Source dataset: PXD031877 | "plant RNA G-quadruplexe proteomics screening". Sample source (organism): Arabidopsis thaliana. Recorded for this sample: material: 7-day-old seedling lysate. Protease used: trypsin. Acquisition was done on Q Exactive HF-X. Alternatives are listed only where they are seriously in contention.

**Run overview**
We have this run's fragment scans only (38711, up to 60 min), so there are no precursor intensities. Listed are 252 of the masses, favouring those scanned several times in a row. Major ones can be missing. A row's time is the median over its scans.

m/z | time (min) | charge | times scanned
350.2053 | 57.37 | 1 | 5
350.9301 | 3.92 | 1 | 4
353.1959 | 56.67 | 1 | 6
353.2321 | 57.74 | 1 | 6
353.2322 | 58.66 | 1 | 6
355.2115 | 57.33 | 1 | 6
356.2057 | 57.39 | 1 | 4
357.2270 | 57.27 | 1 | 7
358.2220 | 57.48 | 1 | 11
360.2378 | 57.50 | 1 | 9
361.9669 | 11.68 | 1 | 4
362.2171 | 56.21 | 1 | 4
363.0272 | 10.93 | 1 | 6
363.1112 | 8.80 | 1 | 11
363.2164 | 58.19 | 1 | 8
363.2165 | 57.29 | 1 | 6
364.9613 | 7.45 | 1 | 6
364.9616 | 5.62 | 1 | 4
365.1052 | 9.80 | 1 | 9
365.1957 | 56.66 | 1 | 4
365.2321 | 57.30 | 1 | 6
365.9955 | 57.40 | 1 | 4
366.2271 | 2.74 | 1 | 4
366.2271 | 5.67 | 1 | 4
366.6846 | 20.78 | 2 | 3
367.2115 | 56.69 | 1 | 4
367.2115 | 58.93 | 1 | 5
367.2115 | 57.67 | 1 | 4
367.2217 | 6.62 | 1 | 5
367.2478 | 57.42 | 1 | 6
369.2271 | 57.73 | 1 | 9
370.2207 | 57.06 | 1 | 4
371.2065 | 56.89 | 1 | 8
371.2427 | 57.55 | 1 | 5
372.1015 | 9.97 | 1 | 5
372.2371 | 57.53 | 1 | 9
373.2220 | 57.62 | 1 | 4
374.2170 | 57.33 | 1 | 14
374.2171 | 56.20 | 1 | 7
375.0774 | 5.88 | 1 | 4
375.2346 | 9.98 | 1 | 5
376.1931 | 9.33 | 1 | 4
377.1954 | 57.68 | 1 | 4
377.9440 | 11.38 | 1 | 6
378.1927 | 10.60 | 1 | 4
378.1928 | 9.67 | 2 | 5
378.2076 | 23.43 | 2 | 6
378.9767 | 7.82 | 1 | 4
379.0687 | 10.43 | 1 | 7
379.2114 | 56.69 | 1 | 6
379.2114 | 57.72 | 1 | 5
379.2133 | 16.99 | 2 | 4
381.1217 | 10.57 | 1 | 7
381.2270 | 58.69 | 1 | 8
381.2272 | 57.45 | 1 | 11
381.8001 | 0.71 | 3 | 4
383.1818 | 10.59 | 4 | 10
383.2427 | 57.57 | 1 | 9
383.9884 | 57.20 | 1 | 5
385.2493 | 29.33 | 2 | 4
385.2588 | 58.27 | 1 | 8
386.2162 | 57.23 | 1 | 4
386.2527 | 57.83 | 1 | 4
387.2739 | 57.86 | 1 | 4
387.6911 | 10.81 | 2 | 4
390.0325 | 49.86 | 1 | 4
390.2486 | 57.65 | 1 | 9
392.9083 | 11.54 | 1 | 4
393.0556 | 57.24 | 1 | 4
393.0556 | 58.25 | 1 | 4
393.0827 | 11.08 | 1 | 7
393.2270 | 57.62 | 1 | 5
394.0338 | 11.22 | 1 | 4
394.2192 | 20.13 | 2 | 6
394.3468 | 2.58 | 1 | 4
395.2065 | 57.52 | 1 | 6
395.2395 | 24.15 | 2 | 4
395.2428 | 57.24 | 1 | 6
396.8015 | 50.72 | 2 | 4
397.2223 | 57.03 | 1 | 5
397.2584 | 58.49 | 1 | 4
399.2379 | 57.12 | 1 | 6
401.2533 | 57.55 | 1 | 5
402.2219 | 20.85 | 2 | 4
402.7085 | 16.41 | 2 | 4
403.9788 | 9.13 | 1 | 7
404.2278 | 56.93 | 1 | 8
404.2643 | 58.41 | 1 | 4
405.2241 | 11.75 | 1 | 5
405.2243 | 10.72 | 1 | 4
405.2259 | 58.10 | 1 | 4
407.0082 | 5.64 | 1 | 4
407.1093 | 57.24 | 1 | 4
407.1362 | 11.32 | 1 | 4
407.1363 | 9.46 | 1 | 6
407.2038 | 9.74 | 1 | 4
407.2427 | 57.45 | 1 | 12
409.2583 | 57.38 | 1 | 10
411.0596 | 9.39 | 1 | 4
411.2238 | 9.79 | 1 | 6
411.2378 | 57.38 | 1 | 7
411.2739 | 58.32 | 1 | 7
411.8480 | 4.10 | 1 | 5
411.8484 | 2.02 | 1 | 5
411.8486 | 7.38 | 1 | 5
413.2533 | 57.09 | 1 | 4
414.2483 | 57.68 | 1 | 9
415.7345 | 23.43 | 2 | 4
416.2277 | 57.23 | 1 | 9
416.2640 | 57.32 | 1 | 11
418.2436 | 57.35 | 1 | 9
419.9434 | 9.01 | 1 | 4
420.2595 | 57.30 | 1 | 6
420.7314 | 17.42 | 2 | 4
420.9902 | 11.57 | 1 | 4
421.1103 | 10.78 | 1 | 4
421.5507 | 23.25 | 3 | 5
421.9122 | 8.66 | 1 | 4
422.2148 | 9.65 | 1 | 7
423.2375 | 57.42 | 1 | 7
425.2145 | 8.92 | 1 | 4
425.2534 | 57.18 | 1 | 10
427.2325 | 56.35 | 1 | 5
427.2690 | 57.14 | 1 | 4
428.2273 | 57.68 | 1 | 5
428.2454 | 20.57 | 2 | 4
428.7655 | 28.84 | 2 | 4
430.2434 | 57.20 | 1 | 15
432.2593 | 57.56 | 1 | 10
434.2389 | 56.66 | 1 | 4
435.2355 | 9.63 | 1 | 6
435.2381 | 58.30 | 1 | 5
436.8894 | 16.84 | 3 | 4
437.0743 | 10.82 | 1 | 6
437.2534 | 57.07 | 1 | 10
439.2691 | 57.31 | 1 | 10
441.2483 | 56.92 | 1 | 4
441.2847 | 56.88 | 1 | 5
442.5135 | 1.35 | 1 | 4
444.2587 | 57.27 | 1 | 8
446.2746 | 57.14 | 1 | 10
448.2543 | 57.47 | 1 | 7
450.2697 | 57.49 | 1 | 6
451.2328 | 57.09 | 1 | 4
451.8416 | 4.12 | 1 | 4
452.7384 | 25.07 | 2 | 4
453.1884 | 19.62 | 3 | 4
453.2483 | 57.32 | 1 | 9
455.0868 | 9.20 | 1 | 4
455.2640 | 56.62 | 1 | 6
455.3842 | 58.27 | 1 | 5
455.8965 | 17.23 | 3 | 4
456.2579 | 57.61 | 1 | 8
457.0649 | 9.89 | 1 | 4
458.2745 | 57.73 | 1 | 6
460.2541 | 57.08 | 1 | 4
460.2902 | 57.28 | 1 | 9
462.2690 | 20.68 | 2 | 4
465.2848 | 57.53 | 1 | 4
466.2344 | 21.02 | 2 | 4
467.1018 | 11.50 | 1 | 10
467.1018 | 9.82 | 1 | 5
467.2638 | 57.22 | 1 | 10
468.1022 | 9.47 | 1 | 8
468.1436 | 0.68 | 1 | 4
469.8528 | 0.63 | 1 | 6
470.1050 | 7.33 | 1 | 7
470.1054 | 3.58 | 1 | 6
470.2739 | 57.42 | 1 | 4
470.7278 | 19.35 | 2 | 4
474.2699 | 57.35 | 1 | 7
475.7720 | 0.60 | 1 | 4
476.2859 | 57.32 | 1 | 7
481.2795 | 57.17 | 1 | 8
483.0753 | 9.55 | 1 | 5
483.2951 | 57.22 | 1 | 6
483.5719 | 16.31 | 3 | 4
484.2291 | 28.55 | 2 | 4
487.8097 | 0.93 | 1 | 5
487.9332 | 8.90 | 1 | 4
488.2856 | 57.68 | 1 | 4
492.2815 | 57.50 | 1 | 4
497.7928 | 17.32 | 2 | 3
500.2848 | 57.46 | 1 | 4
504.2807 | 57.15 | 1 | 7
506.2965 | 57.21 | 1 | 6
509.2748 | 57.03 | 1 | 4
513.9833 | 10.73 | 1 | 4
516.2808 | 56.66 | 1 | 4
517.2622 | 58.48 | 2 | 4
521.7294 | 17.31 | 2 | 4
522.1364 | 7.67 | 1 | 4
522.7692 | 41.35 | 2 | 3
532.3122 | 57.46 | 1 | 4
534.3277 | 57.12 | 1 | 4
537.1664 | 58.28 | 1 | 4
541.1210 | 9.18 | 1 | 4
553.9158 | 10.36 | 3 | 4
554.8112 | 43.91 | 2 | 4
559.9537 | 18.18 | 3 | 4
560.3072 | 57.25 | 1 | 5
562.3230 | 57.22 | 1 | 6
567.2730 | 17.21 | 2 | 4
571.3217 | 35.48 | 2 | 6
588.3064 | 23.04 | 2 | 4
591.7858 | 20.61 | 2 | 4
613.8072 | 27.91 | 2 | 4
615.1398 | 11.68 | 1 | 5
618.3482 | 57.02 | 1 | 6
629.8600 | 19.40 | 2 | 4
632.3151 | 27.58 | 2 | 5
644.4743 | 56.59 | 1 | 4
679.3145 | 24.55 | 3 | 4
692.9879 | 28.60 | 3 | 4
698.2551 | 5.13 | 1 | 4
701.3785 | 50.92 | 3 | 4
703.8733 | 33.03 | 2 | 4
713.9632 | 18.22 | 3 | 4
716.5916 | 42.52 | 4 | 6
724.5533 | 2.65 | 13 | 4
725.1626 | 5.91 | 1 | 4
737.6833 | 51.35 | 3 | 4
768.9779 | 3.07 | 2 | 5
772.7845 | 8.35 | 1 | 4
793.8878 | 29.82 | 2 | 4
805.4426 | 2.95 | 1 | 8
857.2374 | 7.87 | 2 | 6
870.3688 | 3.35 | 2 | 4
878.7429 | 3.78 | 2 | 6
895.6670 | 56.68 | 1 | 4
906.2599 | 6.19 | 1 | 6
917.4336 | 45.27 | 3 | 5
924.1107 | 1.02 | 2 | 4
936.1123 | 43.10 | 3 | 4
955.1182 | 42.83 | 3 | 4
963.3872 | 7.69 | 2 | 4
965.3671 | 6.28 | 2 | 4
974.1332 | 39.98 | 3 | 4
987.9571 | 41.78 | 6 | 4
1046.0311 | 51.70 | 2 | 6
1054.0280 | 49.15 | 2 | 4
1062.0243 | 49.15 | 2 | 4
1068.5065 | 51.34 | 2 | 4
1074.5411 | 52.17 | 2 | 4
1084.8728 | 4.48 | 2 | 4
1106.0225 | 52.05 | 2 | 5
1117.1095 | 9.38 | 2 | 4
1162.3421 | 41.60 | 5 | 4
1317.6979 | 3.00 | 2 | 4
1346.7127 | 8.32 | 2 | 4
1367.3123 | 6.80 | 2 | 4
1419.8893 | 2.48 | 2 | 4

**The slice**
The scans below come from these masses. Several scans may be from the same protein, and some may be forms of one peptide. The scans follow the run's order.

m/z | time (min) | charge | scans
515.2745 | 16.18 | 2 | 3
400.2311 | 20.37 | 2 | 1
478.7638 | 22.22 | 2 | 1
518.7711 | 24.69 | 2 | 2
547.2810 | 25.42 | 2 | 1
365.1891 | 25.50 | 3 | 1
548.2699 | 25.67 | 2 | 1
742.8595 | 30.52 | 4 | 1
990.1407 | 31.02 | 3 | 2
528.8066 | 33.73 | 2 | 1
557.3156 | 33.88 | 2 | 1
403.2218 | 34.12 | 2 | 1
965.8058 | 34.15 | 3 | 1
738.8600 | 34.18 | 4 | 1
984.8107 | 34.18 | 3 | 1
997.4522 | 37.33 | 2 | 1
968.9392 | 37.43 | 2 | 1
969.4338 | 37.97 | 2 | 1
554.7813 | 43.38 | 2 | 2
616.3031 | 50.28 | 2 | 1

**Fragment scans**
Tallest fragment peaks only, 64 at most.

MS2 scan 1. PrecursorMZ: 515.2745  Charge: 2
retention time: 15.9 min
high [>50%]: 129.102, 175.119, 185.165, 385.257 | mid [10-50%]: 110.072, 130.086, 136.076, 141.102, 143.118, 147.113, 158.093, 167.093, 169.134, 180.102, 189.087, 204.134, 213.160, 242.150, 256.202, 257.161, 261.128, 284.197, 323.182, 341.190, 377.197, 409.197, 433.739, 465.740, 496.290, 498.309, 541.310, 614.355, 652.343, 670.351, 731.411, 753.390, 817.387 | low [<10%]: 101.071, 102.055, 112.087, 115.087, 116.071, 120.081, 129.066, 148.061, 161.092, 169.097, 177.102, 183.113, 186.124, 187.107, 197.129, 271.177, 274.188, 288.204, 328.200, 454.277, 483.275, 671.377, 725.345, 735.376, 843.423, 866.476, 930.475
Annotated peaks: 147.113 -> y1 +K; 341.190 -> y2 +H[Carbamidomethyl]; 454.277 -> y3 +I; 541.310 -> y4 +S; 670.351 -> y5 +E; 817.387 -> y6 +M[Oxidation]; 409.197 -> y6^2; 930.475 -> y7 +L; 465.740 -> y7^2; 213.160 -> b2 +VL; 129.102 -> y1-H2O; 130.086 -> y1-NH3; 323.182 -> y2-H2O; 652.343 -> y5-H2O; 753.390 -> y6-CH4SO; 377.197 -> y6-CH4SO^2; 866.476 -> y7-CH4SO; 433.739 -> y7-CH4SO^2; 185.165 -> a2; 483.275 -> precursor-CH4SO^2; 102.055 -> imm(E); 110.072 -> imm(H)
Match: VLM[Oxidation]ESIH[Carbamidomethyl]K - 75%
From: Large ribosomal subunit protein eL19x (RPL19A, Q9SRX2) (or a close relative), if the peptide is right

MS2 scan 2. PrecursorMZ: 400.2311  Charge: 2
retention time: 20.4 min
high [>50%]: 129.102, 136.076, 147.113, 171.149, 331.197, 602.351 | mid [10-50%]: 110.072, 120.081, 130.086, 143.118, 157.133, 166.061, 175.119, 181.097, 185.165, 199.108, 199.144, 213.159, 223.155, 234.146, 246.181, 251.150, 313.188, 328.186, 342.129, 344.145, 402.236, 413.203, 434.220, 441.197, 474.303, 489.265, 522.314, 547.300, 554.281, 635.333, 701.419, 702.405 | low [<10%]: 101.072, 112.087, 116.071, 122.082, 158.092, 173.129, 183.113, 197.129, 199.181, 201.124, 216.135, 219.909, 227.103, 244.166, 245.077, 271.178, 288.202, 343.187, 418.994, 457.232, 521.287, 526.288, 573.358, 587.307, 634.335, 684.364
Annotated peaks: 147.113 -> y1 +K; 246.181 -> y2 +V; 245.077 -> b2 +ED; 342.129 -> b3 +P; 441.197 -> b4 +V; 554.281 -> b5 +I; 129.102 -> y1-H2O; 130.086 -> y1-NH3; 635.333 -> b6-H2O; 413.203 -> a4; 526.288 -> a5
Match: EDPVIVK - 75%
From: AtTam37 zinc finger domain-containing protein (Q9FN40), if the peptide is right

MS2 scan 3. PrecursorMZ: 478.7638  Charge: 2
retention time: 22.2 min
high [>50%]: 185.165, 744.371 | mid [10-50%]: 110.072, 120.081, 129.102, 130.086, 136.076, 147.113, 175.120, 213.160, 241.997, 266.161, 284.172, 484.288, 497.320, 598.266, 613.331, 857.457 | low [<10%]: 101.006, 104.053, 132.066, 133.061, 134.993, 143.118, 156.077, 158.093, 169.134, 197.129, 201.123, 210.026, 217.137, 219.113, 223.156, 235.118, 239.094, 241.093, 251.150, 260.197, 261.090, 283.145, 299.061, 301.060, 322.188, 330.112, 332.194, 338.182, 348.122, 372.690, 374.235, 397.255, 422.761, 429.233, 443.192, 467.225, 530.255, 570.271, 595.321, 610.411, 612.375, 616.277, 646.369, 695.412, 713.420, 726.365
Annotated peaks: 147.113 -> y1 +K; 284.172 -> y2 +H; 397.255 -> y3 +I; 484.288 -> y4 +S; 613.331 -> y5 +E; 744.371 -> y6 +M; 372.690 -> y6^2; 857.457 -> y7 +L; 429.233 -> y7^2; 213.160 -> b2 +VL; 129.102 -> y1-H2O; 130.086 -> y1-NH3; 266.161 -> y2-H2O; 595.321 -> y5-H2O; 726.365 -> y6-H2O; 185.165 -> a2; 201.123 -> internal SI; 223.156 -> internal IH-CO; 251.150 -> internal IH; 261.090 -> internal ME; 330.112 -> internal MES-H2O; 338.182 -> internal SIH; 348.122 -> internal MES; 467.225 -> internal ESIH; 104.053 -> imm(M); 110.072 -> imm(H)
Match: VLMESIHK - 99%
From: Large ribosomal subunit protein eL19x (RPL19A, Q9SRX2) (or a close relative)

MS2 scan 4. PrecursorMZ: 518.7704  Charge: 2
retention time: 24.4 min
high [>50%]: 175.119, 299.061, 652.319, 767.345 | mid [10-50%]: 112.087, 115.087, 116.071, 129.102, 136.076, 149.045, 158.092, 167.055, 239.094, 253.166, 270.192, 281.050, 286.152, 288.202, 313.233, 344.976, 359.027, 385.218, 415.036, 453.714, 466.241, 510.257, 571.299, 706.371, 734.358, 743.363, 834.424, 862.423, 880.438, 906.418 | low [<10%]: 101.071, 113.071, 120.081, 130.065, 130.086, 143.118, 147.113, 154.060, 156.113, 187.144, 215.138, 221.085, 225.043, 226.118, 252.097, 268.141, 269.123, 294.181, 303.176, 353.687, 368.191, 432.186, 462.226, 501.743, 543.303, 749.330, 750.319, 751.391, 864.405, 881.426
Annotated peaks: 175.119 -> y1 +R; 303.176 -> y2 +Q; 466.241 -> y3 +Y; 652.319 -> y4 +W; 767.345 -> y5 +D; 462.226 -> y6^2 +R; 270.192 -> b2 +IR; 385.218 -> b3 +D; 571.299 -> b4 +W; 286.152 -> b4^2; 734.358 -> b5 +Y; 862.423 -> b6 +Q; 158.092 -> y1-NH3; 749.330 -> y5-H2O; 750.319 -> y5-NH3; 906.418 -> y6-NH3; 453.714 -> y6-NH3^2; 253.166 -> b2-NH3; 368.191 -> b3-NH3; 543.303 -> a4; 834.424 -> a6; 510.257 -> precursor-NH3^2; 101.071 -> imm(Q); 112.087 -> imm(R-NH3); 136.076 -> imm(Y)
Match: IRDWYQR - 99%

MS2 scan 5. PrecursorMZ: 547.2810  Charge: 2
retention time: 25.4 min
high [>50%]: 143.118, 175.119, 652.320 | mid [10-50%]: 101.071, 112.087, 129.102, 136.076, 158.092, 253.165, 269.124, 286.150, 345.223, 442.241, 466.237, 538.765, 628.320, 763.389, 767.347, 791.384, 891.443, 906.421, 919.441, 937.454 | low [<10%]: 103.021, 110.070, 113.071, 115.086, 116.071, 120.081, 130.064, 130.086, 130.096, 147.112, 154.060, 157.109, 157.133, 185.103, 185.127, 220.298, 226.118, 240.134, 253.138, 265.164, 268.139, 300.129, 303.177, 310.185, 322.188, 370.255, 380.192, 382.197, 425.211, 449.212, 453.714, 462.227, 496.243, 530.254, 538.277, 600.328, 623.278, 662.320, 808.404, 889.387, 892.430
Relative to scan 4, the neutral mass is about 57.02 Da heavier. Shared peaks include scan 4's y1, y2, y3, y4, y5 and y6^2. Moved by the same mass: that scan's b3 to 442.241, b4 to 628.320, b5 to 791.384, b6 to 919.441.
Annotated peaks: 175.119 -> y1 +R; 303.177 -> y2 +Q; 466.237 -> y3 +Y; 652.320 -> y4 +W; 767.347 -> y5 +D; 462.227 -> y6^2 +R; 442.241 -> b3 +[Carbamidomethyl]-IRD; 628.320 -> b4 +W; 791.384 -> b5 +Y; 919.441 -> b6 +Q; 157.109 -> y1-H2O; 158.092 -> y1-NH3; 286.150 -> y2-NH3; 449.212 -> y3-NH3; 906.421 -> y6-NH3; 453.714 -> y6-NH3^2; 310.185 -> b2-NH3; 425.211 -> b3-NH3; 143.118 -> a1; 600.328 -> a4; 763.389 -> a5; 891.443 -> a6; 538.277 -> precursor-H2O^2; 538.765 -> precursor-NH3^2; 101.071 -> imm(Q); 112.087 -> imm(R-NH3); 136.076 -> imm(Y)
Match: [Carbamidomethyl]-IRDWYQR - 90%

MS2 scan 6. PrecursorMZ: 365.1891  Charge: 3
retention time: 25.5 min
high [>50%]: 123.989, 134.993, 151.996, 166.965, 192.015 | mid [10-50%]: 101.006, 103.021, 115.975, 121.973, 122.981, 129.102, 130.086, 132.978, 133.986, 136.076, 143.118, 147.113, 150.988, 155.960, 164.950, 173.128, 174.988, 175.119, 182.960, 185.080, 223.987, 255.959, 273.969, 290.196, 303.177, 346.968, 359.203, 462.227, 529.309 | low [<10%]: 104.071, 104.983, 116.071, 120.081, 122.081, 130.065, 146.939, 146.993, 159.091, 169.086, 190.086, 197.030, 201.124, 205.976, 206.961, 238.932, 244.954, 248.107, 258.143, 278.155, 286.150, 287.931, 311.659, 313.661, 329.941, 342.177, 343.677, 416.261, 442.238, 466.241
Annotated peaks: 175.119 -> y1 +R; 303.177 -> y2 +Q; 466.241 -> y3 +Y; 462.227 -> y6^2 +RDW; 442.238 -> b3 +[Carbamidomethyl]-IRD; 286.150 -> y2-NH3; 143.118 -> a1; 136.076 -> imm(Y); 159.091 -> imm(W)
Match: [Carbamidomethyl]-IRDWYQR - 20%; IRD[Carbamidomethyl]WYQR - 5%
The doubt is over which residue is modified.

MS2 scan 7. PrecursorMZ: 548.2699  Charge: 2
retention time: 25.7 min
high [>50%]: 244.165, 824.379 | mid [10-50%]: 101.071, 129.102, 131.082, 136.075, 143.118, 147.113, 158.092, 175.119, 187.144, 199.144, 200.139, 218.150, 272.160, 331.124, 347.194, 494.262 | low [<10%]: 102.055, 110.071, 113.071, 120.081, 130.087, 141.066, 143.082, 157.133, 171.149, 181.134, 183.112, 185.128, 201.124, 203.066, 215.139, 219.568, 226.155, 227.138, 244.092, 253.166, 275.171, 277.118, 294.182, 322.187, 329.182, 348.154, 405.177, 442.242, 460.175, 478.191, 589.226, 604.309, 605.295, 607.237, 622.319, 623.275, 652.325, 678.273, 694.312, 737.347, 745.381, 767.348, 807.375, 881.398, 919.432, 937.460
Annotated peaks: 147.113 -> y1 +K; 218.150 -> y2 +A; 347.194 -> y3 +E; 494.262 -> y4 +F; 622.319 -> y5 +Q; 737.347 -> y6 +D; 824.379 -> y7 +S; 937.460 -> y8 +L; 272.160 -> b2 +[Carbamidomethyl]-TL; 129.102 -> y1-H2O; 130.087 -> y1-NH3; 200.139 -> y2-H2O; 201.124 -> y2-NH3; 329.182 -> y3-H2O; 604.309 -> y5-H2O; 605.295 -> y5-NH3; 131.082 -> a1; 244.165 -> a2; 203.066 -> internal SD; 244.092 -> internal DQ; 277.118 -> internal FE; 331.124 -> internal SDQ; 348.154 -> internal FEA; 405.177 -> internal QFE; 478.191 -> internal SDQF; 101.071 -> imm(Q); 102.055 -> imm(E); 120.081 -> imm(F)
Match: [Carbamidomethyl]-TLSDQFEAK - 90%
From: Large ribosomal subunit protein eL19x (RPL19A, Q9SRX2) (or a close relative)

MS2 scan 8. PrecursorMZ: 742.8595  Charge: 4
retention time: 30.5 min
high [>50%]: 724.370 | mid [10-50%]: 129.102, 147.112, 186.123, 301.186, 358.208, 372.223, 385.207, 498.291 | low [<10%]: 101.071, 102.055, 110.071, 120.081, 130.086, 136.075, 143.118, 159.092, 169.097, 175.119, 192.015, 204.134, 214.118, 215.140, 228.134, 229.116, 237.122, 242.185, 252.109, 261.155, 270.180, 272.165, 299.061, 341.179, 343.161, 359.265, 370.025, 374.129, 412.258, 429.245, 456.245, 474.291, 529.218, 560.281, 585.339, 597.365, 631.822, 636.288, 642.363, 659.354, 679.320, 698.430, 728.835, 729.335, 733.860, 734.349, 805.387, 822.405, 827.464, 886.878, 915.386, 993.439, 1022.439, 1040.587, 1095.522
Annotated peaks: 147.112 -> y1 +K; 204.134 -> y2 +G; 301.186 -> y3 +P; 372.223 -> y4 +A; 585.339 -> y6 +NV; 698.430 -> y7 +I; 827.464 -> y8 +E; 1040.587 -> y10 +NV; 252.109 -> b2 +NH; 529.218 -> b8^2; 636.288 -> b10^2 +LT; 728.835 -> b12^2 +GQ; 915.386 -> b16^2; 129.102 -> y1-H2O; 130.086 -> y1-NH3; 186.123 -> y2-H2O; 993.439 -> b8-CH4SO; 343.161 -> internal NVE; 374.129 -> internal NSGD; 456.245 -> internal NVEI; 101.071 -> imm(Q); 102.055 -> imm(E); 110.071 -> imm(H); 729.335 -> b12^2 iso1
Match: NHKE[Carbamidomethyl]EM[Oxidation]SQLTGQNSGDVNVEINVAPGK - 20%; NHKEE[Carbamidomethyl]M[Oxidation]SQLTGQNSGDVNVEINVAPGK - 20%; NHK[Carbamidomethyl]EEM[Oxidation]SQLTGQNSGDVNVEINVAPGK - 20%; [Carbamidomethyl]-NHKEEM[Oxidation]SQLTGQNSGDVNVEINVAPGK - 5%
The doubt is over which residue is modified.

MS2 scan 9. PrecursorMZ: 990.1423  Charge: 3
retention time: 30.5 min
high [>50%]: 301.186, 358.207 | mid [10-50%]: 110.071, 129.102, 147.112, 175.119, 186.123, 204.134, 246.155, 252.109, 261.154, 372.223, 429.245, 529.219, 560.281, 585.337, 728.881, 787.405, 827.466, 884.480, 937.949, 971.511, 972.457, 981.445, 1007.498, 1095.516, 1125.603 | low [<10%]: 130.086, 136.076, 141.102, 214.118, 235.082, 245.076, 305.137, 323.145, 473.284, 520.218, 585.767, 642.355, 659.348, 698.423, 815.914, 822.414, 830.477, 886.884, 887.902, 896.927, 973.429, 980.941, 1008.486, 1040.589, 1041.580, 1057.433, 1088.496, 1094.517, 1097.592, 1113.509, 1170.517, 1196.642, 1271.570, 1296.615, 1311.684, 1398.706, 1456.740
Annotated peaks: 147.112 -> y1 +K; 204.134 -> y2 +G; 301.186 -> y3 +P; 372.223 -> y4 +A; 585.337 -> y6 +NV; 698.423 -> y7 +I; 827.466 -> y8 +E; 1040.589 -> y10 +NV; 1311.684 -> y13 +GDV; 1398.706 -> y14 +S; 252.109 -> b2 +NH; 1057.433 -> b8; 529.219 -> b8^2; 1170.517 -> b9 +L; 585.767 -> b9^2; 1271.570 -> b10 +T; 129.102 -> y1-H2O; 130.086 -> y1-NH3; 186.123 -> y2-H2O; 235.082 -> b2-NH3; 520.218 -> b8-H2O^2; 110.071 -> imm(H)
Match: NHKE[Carbamidomethyl]EM[Oxidation]SQLTGQNSGDVNVEINVAPGK - 25%; NHKEE[Carbamidomethyl]M[Oxidation]SQLTGQNSGDVNVEINVAPGK - 25%; NHK[Carbamidomethyl]EEM[Oxidation]SQLTGQNSGDVNVEINVAPGK - 20%
The doubt is over which residue is modified.

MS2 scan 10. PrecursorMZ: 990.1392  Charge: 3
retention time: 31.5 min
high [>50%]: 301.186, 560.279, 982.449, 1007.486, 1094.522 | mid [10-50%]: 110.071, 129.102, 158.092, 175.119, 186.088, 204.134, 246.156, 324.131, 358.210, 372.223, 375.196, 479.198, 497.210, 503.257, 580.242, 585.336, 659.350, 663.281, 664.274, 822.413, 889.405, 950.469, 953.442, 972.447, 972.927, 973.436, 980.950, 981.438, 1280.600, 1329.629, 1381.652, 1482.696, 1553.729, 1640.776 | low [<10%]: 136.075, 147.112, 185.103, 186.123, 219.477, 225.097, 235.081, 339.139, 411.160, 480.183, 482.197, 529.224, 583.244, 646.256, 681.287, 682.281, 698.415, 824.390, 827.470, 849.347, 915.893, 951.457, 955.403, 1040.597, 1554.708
Annotated peaks: 147.112 -> y1 +K; 204.134 -> y2 +G; 301.186 -> y3 +P; 372.223 -> y4 +A; 585.336 -> y6 +NV; 698.415 -> y7 +I; 827.470 -> y8 +E; 529.224 -> b8^2; 129.102 -> y1-H2O; 186.123 -> y2-H2O; 110.071 -> imm(H)
Match: NH[Carbamidomethyl]KEEM[Oxidation]SQLTGQNSGDVNVEINVAPGK - 10%; NHKE[Carbamidomethyl]EM[Oxidation]SQLTGQNSGDVNVEINVAPGK - 5%; NHKEE[Carbamidomethyl]M[Oxidation]SQLTGQNSGDVNVEINVAPGK - 5%; NHK[Carbamidomethyl]EEM[Oxidation]SQLTGQNSGDVNVEINVAPGK - 5%
The doubt is over which residue is modified.

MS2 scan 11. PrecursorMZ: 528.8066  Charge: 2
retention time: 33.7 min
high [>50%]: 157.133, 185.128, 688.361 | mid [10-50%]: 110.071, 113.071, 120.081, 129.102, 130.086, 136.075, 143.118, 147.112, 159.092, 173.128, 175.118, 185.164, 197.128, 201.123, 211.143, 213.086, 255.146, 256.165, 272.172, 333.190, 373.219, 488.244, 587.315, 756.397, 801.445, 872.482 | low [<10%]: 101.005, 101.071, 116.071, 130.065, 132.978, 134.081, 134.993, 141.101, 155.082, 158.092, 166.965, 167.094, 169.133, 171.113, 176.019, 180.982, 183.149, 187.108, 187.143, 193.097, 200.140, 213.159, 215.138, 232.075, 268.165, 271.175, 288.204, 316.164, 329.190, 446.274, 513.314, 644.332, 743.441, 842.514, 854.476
Annotated peaks: 175.118 -> y1 +R; 272.172 -> y2 +P; 373.219 -> y3 +T; 488.244 -> y4 +D; 587.315 -> y5 +V; 688.361 -> y6 +T; 801.445 -> y7 +L; 872.482 -> y8 +A; 185.128 -> b2 +AI; 256.165 -> b3 +A; 158.092 -> y1-NH3; 255.146 -> y2-NH3; 854.476 -> y8-H2O; 157.133 -> a2; 173.128 -> internal TV-CO; 187.143 -> internal LT-CO; 197.128 -> internal LT-H2O; 201.123 -> internal TV; 215.138 -> internal LT
Match: AIALTVDTPR - 99%
From: Glycolate oxidase 1 (GLO1, Q9LRR9) (or a close relative)

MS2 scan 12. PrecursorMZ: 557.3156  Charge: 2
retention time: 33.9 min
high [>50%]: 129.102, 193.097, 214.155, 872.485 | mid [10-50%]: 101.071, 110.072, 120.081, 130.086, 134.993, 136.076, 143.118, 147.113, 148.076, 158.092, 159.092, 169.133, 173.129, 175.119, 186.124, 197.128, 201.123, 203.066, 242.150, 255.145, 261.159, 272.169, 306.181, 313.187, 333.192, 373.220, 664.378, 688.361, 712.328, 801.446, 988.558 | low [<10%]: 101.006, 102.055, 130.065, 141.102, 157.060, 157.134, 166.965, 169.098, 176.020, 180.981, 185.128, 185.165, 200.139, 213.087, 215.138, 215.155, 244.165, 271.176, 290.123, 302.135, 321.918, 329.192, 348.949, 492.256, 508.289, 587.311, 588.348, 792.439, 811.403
Against scan 11, the neutral mass is about 57.02 Da heavier. The peaks in common include scan 11's y1, y2, y3, y5, y6, y7 and y8. Moved by the same mass: scan 11's b2 to 242.150, b3 to 313.187.
Annotated peaks: 175.119 -> y1 +R; 272.169 -> y2 +P; 373.220 -> y3 +T; 587.311 -> y5 +VD; 688.361 -> y6 +T; 801.446 -> y7 +L; 872.485 -> y8 +A; 242.150 -> b2 +[Carbamidomethyl]-AI; 313.187 -> b3 +A; 158.092 -> y1-NH3; 255.145 -> y2-NH3; 101.071 -> a1; 214.155 -> a2
Match: [Carbamidomethyl]-AIALTVDTPR - 70%
From: Glycolate oxidase 1 (GLO1, Q9LRR9) (or a close relative), if the peptide is right

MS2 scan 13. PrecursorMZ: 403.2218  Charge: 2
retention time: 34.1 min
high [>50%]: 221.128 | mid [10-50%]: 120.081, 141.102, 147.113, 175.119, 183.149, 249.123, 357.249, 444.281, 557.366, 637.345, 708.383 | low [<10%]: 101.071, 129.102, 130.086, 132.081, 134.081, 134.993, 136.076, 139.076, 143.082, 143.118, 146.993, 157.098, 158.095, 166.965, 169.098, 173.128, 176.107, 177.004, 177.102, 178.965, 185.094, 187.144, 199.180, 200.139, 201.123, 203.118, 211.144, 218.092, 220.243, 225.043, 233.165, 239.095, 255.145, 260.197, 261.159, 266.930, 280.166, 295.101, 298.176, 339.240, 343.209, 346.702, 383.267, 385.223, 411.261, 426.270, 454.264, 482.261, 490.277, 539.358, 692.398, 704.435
Annotated peaks: 175.119 -> y1 +R; 343.209 -> y3 +AP; 490.277 -> y4 +F; 637.345 -> y5 +F; 708.383 -> y6 +A; 169.098 -> b2 +PA; 158.095 -> y1-NH3; 255.145 -> y2-NH3; 141.102 -> a2; 120.081 -> imm(F)
Match: PAFFAPR - 98%
From: Large ribosomal subunit protein uL2mz, N-terminal part (RPL2-N, P93311)

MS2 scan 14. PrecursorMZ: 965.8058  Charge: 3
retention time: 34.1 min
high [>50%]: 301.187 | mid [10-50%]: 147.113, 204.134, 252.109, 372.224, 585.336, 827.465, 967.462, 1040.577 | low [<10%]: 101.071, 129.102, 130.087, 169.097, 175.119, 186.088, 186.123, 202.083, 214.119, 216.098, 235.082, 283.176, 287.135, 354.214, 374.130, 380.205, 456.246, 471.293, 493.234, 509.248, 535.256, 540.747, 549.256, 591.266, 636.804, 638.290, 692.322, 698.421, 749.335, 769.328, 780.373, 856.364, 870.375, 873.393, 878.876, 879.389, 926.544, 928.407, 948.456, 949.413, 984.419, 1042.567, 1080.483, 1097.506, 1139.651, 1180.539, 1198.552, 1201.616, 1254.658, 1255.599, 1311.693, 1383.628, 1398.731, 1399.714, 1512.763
Annotated peaks: 147.113 -> y1 +K; 204.134 -> y2 +G; 301.187 -> y3 +P; 372.224 -> y4 +A; 471.293 -> y5 +V; 585.336 -> y6 +N; 698.421 -> y7 +I; 827.465 -> y8 +E; 1040.577 -> y10 +NV; 1139.651 -> y11 +V; 1254.658 -> y12 +D; 1311.693 -> y13 +G; 1398.731 -> y14 +S; 1512.763 -> y15 +N; 252.109 -> b2 +NH; 380.205 -> b3 +K; 509.248 -> b4 +E; 638.290 -> b5 +E; 769.328 -> b6 +M; 856.364 -> b7 +S; 984.419 -> b8 +Q; 1097.506 -> b9 +L; 549.256 -> b9^2; 1198.552 -> b10 +T; 1383.628 -> b12 +GQ; 692.322 -> b12^2; 749.335 -> b13^2 +N; 878.876 -> b16^2 +SGD; 928.407 -> b17^2 +V; 129.102 -> y1-H2O; 130.087 -> y1-NH3; 186.123 -> y2-H2O; 283.176 -> y3-H2O; 354.214 -> y4-H2O; 235.082 -> b2-NH3; 1080.483 -> b9-NH3; 540.747 -> b9-NH3^2; 1180.539 -> b10-H2O; 591.266 -> b10-NH3^2; 870.375 -> b16-NH3^2; 169.097 -> internal AP; 186.088 -> internal GQ; 202.083 -> internal NS; 214.119 -> internal VN; 216.098 -> internal SQ; 287.135 -> internal TGQ; 374.130 -> internal NSGD; 456.246 -> internal NVEI; 101.071 -> imm(Q)
Match: NHKEEMSQLTGQNSGDVNVEINVAPGK - 99%

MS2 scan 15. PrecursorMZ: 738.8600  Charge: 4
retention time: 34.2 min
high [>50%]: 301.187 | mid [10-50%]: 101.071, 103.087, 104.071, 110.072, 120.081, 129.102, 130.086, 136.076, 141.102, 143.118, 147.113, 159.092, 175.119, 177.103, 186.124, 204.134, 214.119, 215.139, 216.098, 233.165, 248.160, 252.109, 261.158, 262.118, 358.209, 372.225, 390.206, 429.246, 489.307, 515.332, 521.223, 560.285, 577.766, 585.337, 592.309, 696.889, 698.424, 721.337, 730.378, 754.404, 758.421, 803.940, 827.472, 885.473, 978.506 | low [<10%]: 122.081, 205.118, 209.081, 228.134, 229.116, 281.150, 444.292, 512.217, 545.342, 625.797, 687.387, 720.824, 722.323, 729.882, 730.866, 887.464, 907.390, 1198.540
Annotated peaks: 147.113 -> y1 +K; 204.134 -> y2 +G; 301.187 -> y3 +P; 372.225 -> y4 +A; 585.337 -> y6 +NV; 698.424 -> y7 +I; 252.109 -> b2 +NH; 521.223 -> b8^2; 577.766 -> b9^2 +L; 720.824 -> b12^2 +TGQ; 907.390 -> b16^2; 129.102 -> y1-H2O; 130.086 -> y1-NH3; 186.124 -> y2-H2O; 512.217 -> b8-H2O^2; 101.071 -> imm(Q); 110.072 -> imm(H)
Match: NHKE[Carbamidomethyl]EMSQLTGQNSGDVNVEINVAPGK - 10%; NHKEE[Carbamidomethyl]MSQLTGQNSGDVNVEINVAPGK - 10%; NHK[Carbamidomethyl]EEMSQLTGQNSGDVNVEINVAPGK - 10%; NHKEEM[Carbamidomethyl]SQLTGQNSGDVNVEINVAPGK - 5%
The doubt is over which residue is modified.

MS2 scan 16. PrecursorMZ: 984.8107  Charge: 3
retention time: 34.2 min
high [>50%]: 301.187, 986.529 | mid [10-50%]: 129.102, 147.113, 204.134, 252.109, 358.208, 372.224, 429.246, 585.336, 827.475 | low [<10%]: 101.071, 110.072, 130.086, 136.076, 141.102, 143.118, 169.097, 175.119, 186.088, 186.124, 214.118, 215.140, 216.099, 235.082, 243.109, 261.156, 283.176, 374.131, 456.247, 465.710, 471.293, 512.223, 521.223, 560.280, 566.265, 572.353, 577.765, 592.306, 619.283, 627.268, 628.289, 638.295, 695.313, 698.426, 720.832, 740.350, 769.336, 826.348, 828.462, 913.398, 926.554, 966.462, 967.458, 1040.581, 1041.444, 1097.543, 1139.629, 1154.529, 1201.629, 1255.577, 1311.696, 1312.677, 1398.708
Annotated peaks: 147.113 -> y1 +K; 204.134 -> y2 +G; 301.187 -> y3 +P; 372.224 -> y4 +A; 471.293 -> y5 +V; 585.336 -> y6 +N; 698.426 -> y7 +I; 827.475 -> y8 +E; 1040.581 -> y10 +NV; 1139.629 -> y11 +V; 1311.696 -> y13 +GD; 1398.708 -> y14 +S; 252.109 -> b2 +NH; 566.265 -> b4 +KE[Carbamidomethyl]; 695.313 -> b5 +E; 826.348 -> b6 +M; 913.398 -> b7 +S; 1041.444 -> b8 +Q; 521.223 -> b8^2; 1154.529 -> b9 +L; 577.765 -> b9^2; 1255.577 -> b10 +T; 628.289 -> b10^2; 720.832 -> b12^2 +GQ; 129.102 -> y1-H2O; 130.086 -> y1-NH3; 186.124 -> y2-H2O; 283.176 -> y3-H2O; 235.082 -> b2-NH3; 512.223 -> b8-H2O^2; 619.283 -> b10-H2O^2; 769.336 -> b13-NH3^2; 141.102 -> internal AP-CO; 169.097 -> internal AP; 186.088 -> internal GQ; 214.118 -> internal VN; 215.140 -> internal LT; 216.099 -> internal SQ; 243.109 -> internal QN; 374.131 -> internal NSGD; 456.247 -> internal NVEI; 101.071 -> imm(Q); 110.072 -> imm(H)
Match: NHKE[Carbamidomethyl]EMSQLTGQNSGDVNVEINVAPGK - 35%; NHK[Carbamidomethyl]EEMSQLTGQNSGDVNVEINVAPGK - 30%; NHKEE[Carbamidomethyl]MSQLTGQNSGDVNVEINVAPGK - 5%
The doubt is over which residue is modified.

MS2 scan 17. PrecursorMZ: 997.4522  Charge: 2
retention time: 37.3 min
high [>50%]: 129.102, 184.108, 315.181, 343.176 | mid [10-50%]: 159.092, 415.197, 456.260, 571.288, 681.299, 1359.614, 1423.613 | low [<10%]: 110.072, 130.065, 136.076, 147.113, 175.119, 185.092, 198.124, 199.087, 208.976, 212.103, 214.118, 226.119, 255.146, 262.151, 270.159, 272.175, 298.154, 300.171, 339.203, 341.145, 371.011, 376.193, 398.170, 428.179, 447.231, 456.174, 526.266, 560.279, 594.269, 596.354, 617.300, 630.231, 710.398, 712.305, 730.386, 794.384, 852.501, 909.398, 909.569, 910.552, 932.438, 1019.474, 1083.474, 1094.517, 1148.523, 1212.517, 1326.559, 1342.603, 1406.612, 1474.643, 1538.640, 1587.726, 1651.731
Annotated peaks: 175.119 -> y1 +R; 262.151 -> y2 +S; 376.193 -> y3 +N; 447.231 -> y4 +A; 594.269 -> y5 +M[Oxidation]; 681.299 -> y6 +S; 794.384 -> y7 +I; 1083.474 -> y10 +SSD; 1212.517 -> y11 +E; 1326.559 -> y12 +N; 1423.613 -> y13 +P; 712.305 -> y13^2; 1538.640 -> y14 +D; 1651.731 -> y15 +L; 343.176 -> b2 +[Carbamidomethyl]-VW; 456.260 -> b3 +L; 571.288 -> b4 +D; 617.300 -> y6-CH4SO; 730.386 -> y7-CH4SO; 932.438 -> y9-CH4SO; 1019.474 -> y10-CH4SO; 1148.523 -> y11-CH4SO; 1359.614 -> y13-CH4SO; 1474.643 -> y14-CH4SO; 1587.726 -> y15-CH4SO; 129.102 -> a1; 315.181 -> a2; 184.108 -> internal PN-CO; 212.103 -> internal PN; 272.175 -> internal WL-CO; 300.171 -> internal WL; 341.145 -> internal PNE; 415.197 -> internal WLD; 428.179 -> internal PNES; 456.174 -> internal DPNE; 159.092 -> imm(W)
Match: [Carbamidomethyl]-VWLDPNESSDISM[Oxidation]ANSR - 70%
From: Large ribosomal subunit protein eL19x (RPL19A, Q9SRX2), if the peptide is right

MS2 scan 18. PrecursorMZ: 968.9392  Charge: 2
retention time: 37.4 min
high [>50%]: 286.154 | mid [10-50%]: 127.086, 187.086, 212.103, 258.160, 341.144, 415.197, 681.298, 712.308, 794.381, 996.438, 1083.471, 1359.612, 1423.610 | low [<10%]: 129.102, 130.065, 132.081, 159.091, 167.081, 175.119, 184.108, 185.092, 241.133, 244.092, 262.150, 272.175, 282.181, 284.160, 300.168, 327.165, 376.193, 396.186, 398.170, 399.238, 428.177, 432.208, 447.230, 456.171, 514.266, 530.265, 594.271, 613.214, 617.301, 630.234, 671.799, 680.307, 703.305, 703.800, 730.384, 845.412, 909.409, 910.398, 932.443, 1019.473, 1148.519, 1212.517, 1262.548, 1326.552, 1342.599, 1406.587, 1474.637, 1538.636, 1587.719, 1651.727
Annotated peaks: 175.119 -> y1 +R; 262.150 -> y2 +S; 376.193 -> y3 +N; 447.230 -> y4 +A; 594.271 -> y5 +M[Oxidation]; 681.298 -> y6 +S; 794.381 -> y7 +I; 909.409 -> y8 +D; 996.438 -> y9 +S; 1083.471 -> y10 +S; 1212.517 -> y11 +E; 1326.552 -> y12 +N; 1423.610 -> y13 +P; 712.308 -> y13^2; 1538.636 -> y14 +D; 1651.727 -> y15 +L; 286.154 -> b2 +VW; 399.238 -> b3 +L; 514.266 -> b4 +D; 530.265 -> y5-CH4SO; 617.301 -> y6-CH4SO; 730.384 -> y7-CH4SO; 845.412 -> y8-CH4SO; 932.443 -> y9-CH4SO; 1019.473 -> y10-CH4SO; 1148.519 -> y11-CH4SO; 1359.612 -> y13-CH4SO; 1406.587 -> y13-NH3; 680.307 -> y13-CH4SO^2; 703.305 -> y13-H2O^2; 703.800 -> y13-NH3^2; 1474.637 -> y14-CH4SO; 1587.719 -> y15-CH4SO; 910.398 -> y16-H2O^2; 258.160 -> a2; 184.108 -> internal PN-CO; 212.103 -> internal PN; 244.092 -> internal NE; 272.175 -> internal WL-CO; 300.168 -> internal WL; 341.144 -> internal PNE; 415.197 -> internal WLD; 428.177 -> internal PNES; 456.171 -> internal DPNE; 630.234 -> internal PNESSD; 159.091 -> imm(W)
Match: VWLDPNESSDISM[Oxidation]ANSR - 99%
From: Large ribosomal subunit protein eL19x (RPL19A, Q9SRX2)

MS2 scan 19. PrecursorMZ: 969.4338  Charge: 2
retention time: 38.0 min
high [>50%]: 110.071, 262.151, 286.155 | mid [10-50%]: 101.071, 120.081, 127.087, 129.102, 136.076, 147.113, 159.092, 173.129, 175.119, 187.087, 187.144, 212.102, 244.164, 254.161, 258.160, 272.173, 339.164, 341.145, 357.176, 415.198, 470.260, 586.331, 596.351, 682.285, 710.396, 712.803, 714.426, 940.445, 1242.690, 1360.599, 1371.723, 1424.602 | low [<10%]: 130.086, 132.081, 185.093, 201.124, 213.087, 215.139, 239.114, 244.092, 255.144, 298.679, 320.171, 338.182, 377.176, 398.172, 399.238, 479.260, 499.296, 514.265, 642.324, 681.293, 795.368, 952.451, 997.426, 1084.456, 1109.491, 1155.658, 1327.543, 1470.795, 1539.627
Relative to scan 18, this peptide measures about 0.99 Da heavier. Shared peaks include that scan's b2, b3, b4, y1 and y2. Shifted by that mass: that scan's y3 to 377.176, y6 to 682.285, y7 to 795.368, y9 to 997.426, y10 to 1084.456.
Annotated peaks: 175.119 -> y1 +R; 262.151 -> y2 +S; 377.176 -> y3 +N[Deamidated]; 682.285 -> y6 +SM[Oxidation]A; 795.368 -> y7 +I; 997.426 -> y9 +SD; 1084.456 -> y10 +S; 1327.543 -> y12 +NE; 1424.602 -> y13 +P; 712.803 -> y13^2; 1539.627 -> y14 +D; 286.155 -> b2 +VW; 399.238 -> b3 +L; 514.265 -> b4 +D; 1360.599 -> y13-CH4SO; 258.160 -> a2; 341.145 -> internal PNE; 415.198 -> internal WLD; 159.092 -> imm(W)
Match: VWLDPNESSDISM[Oxidation]AN[Deamidated]SR - 99%
From: Large ribosomal subunit protein eL19x (RPL19A, Q9SRX2)

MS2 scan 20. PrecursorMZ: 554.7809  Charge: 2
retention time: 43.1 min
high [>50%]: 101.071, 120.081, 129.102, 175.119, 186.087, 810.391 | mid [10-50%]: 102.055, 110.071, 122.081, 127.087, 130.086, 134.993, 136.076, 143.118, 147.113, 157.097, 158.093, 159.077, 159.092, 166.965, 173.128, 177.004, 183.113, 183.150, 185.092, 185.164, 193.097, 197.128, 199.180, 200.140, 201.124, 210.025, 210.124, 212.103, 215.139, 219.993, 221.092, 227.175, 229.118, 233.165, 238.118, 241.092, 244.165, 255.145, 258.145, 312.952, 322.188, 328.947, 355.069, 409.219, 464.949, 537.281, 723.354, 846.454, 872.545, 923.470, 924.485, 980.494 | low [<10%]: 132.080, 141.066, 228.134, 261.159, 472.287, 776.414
Annotated peaks: 175.119 -> y1 +R; 322.188 -> y2 +F; 409.219 -> y3 +S; 537.281 -> y4 +Q; 723.354 -> y5 +W; 810.391 -> y6 +S; 923.470 -> y7 +L; 980.494 -> y8 +G; 186.087 -> b2 +[Carbamidomethyl]-AG; 101.071 -> a1; 158.093 -> a2; 258.145 -> internal GLS; 120.081 -> imm(F); 159.092 -> imm(W)
Match: [Carbamidomethyl]-AGLSWQSFR - 85%
From: Large ribosomal subunit protein uL2mz, N-terminal part (RPL2-N, P93311)

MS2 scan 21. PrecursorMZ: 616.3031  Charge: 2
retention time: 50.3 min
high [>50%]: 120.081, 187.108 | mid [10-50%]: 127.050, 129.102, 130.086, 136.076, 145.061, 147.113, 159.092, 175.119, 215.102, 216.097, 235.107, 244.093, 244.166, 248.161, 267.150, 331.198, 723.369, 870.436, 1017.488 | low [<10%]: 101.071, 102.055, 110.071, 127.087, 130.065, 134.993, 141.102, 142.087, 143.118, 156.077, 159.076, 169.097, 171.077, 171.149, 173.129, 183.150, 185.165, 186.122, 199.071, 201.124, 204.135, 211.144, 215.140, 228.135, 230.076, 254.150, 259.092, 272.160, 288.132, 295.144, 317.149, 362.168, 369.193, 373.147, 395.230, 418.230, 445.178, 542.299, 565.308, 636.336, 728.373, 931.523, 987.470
Annotated peaks: 147.113 -> y1 +K; 244.166 -> y2 +P; 331.198 -> y3 +S; 418.230 -> y4 +S; 636.336 -> y6 +AF; 723.369 -> y7 +S; 870.436 -> y8 +F; 215.102 -> b2 +DV; 362.168 -> b3 +F; 129.102 -> y1-H2O; 130.086 -> y1-NH3; 187.108 -> a2; 159.076 -> internal SA; 235.107 -> internal FS; 267.150 -> internal FF-CO; 295.144 -> internal FF; 120.081 -> imm(F)
Match: DVFFSAFSSPK - 99%
From: Large ribosomal subunit protein uL2mz, N-terminal part (RPL2-N, P93311)

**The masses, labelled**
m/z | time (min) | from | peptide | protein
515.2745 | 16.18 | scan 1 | VLM[Oxidation]ESIH[Carbamidomethyl]K (uncertain) | RPL19A (or a close relative), if the peptide is right
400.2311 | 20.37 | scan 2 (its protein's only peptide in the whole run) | EDPVIVK (uncertain) | AtTam37 zinc finger domain-containing protein (Q9FN40), if the peptide is right (rests on one peptide)
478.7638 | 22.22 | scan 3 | VLMESIHK | RPL19A (or a close relative)
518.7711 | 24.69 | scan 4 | IRDWYQR | -
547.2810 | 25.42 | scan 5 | [Carbamidomethyl]-IRDWYQR | -
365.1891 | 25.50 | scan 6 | [Carbamidomethyl]-IRDWYQR (only a guess) | -
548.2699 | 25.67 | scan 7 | [Carbamidomethyl]-TLSDQFEAK | RPL19A (or a close relative)
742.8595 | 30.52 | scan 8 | NHKE[Carbamidomethyl]EM[Oxidation]SQLTGQNSGDVNVEINVAPGK (only a guess) | -
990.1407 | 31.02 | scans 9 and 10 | NHKE[Carbamidomethyl]EM[Oxidation]SQLTGQNSGDVNVEINVAPGK (only a guess) | -
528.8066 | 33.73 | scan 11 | AIALTVDTPR | GLO1 (or a close relative)
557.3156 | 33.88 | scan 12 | [Carbamidomethyl]-AIALTVDTPR (uncertain) | GLO1 (or a close relative), if the peptide is right
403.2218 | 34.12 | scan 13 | PAFFAPR | RPL2-N
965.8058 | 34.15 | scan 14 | NHKEEMSQLTGQNSGDVNVEINVAPGK | -
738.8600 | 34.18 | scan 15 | NHKE[Carbamidomethyl]EMSQLTGQNSGDVNVEINVAPGK (only a guess) | -
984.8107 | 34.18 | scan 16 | NHKE[Carbamidomethyl]EMSQLTGQNSGDVNVEINVAPGK (only a guess) | -
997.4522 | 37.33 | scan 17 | [Carbamidomethyl]-VWLDPNESSDISM[Oxidation]ANSR (uncertain) | RPL19A, if the peptide is right
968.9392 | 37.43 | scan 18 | VWLDPNESSDISM[Oxidation]ANSR | RPL19A
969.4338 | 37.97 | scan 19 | VWLDPNESSDISM[Oxidation]AN[Deamidated]SR | RPL19A
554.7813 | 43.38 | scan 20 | [Carbamidomethyl]-AGLSWQSFR | RPL2-N
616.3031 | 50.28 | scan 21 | DVFFSAFSSPK | RPL2-N

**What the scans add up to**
- Scans 3, 7, 18 and 19: 3 peptides of Large ribosomal subunit protein eL19x (RPL19A, Q9SRX2). These scans cover residues 22-38, 137-144 and 154-162 of its 214 residues. 2 of the peptides could also come from a close relative. Scans 1 and 17 may belong here too.
- Scans 13, 20 and 21: 3 peptides of Large ribosomal subunit protein uL2mz, N-terminal part (RPL2-N, P93311). These scans cover residues 165-175, 201-207 and 241-249 of its 349 residues.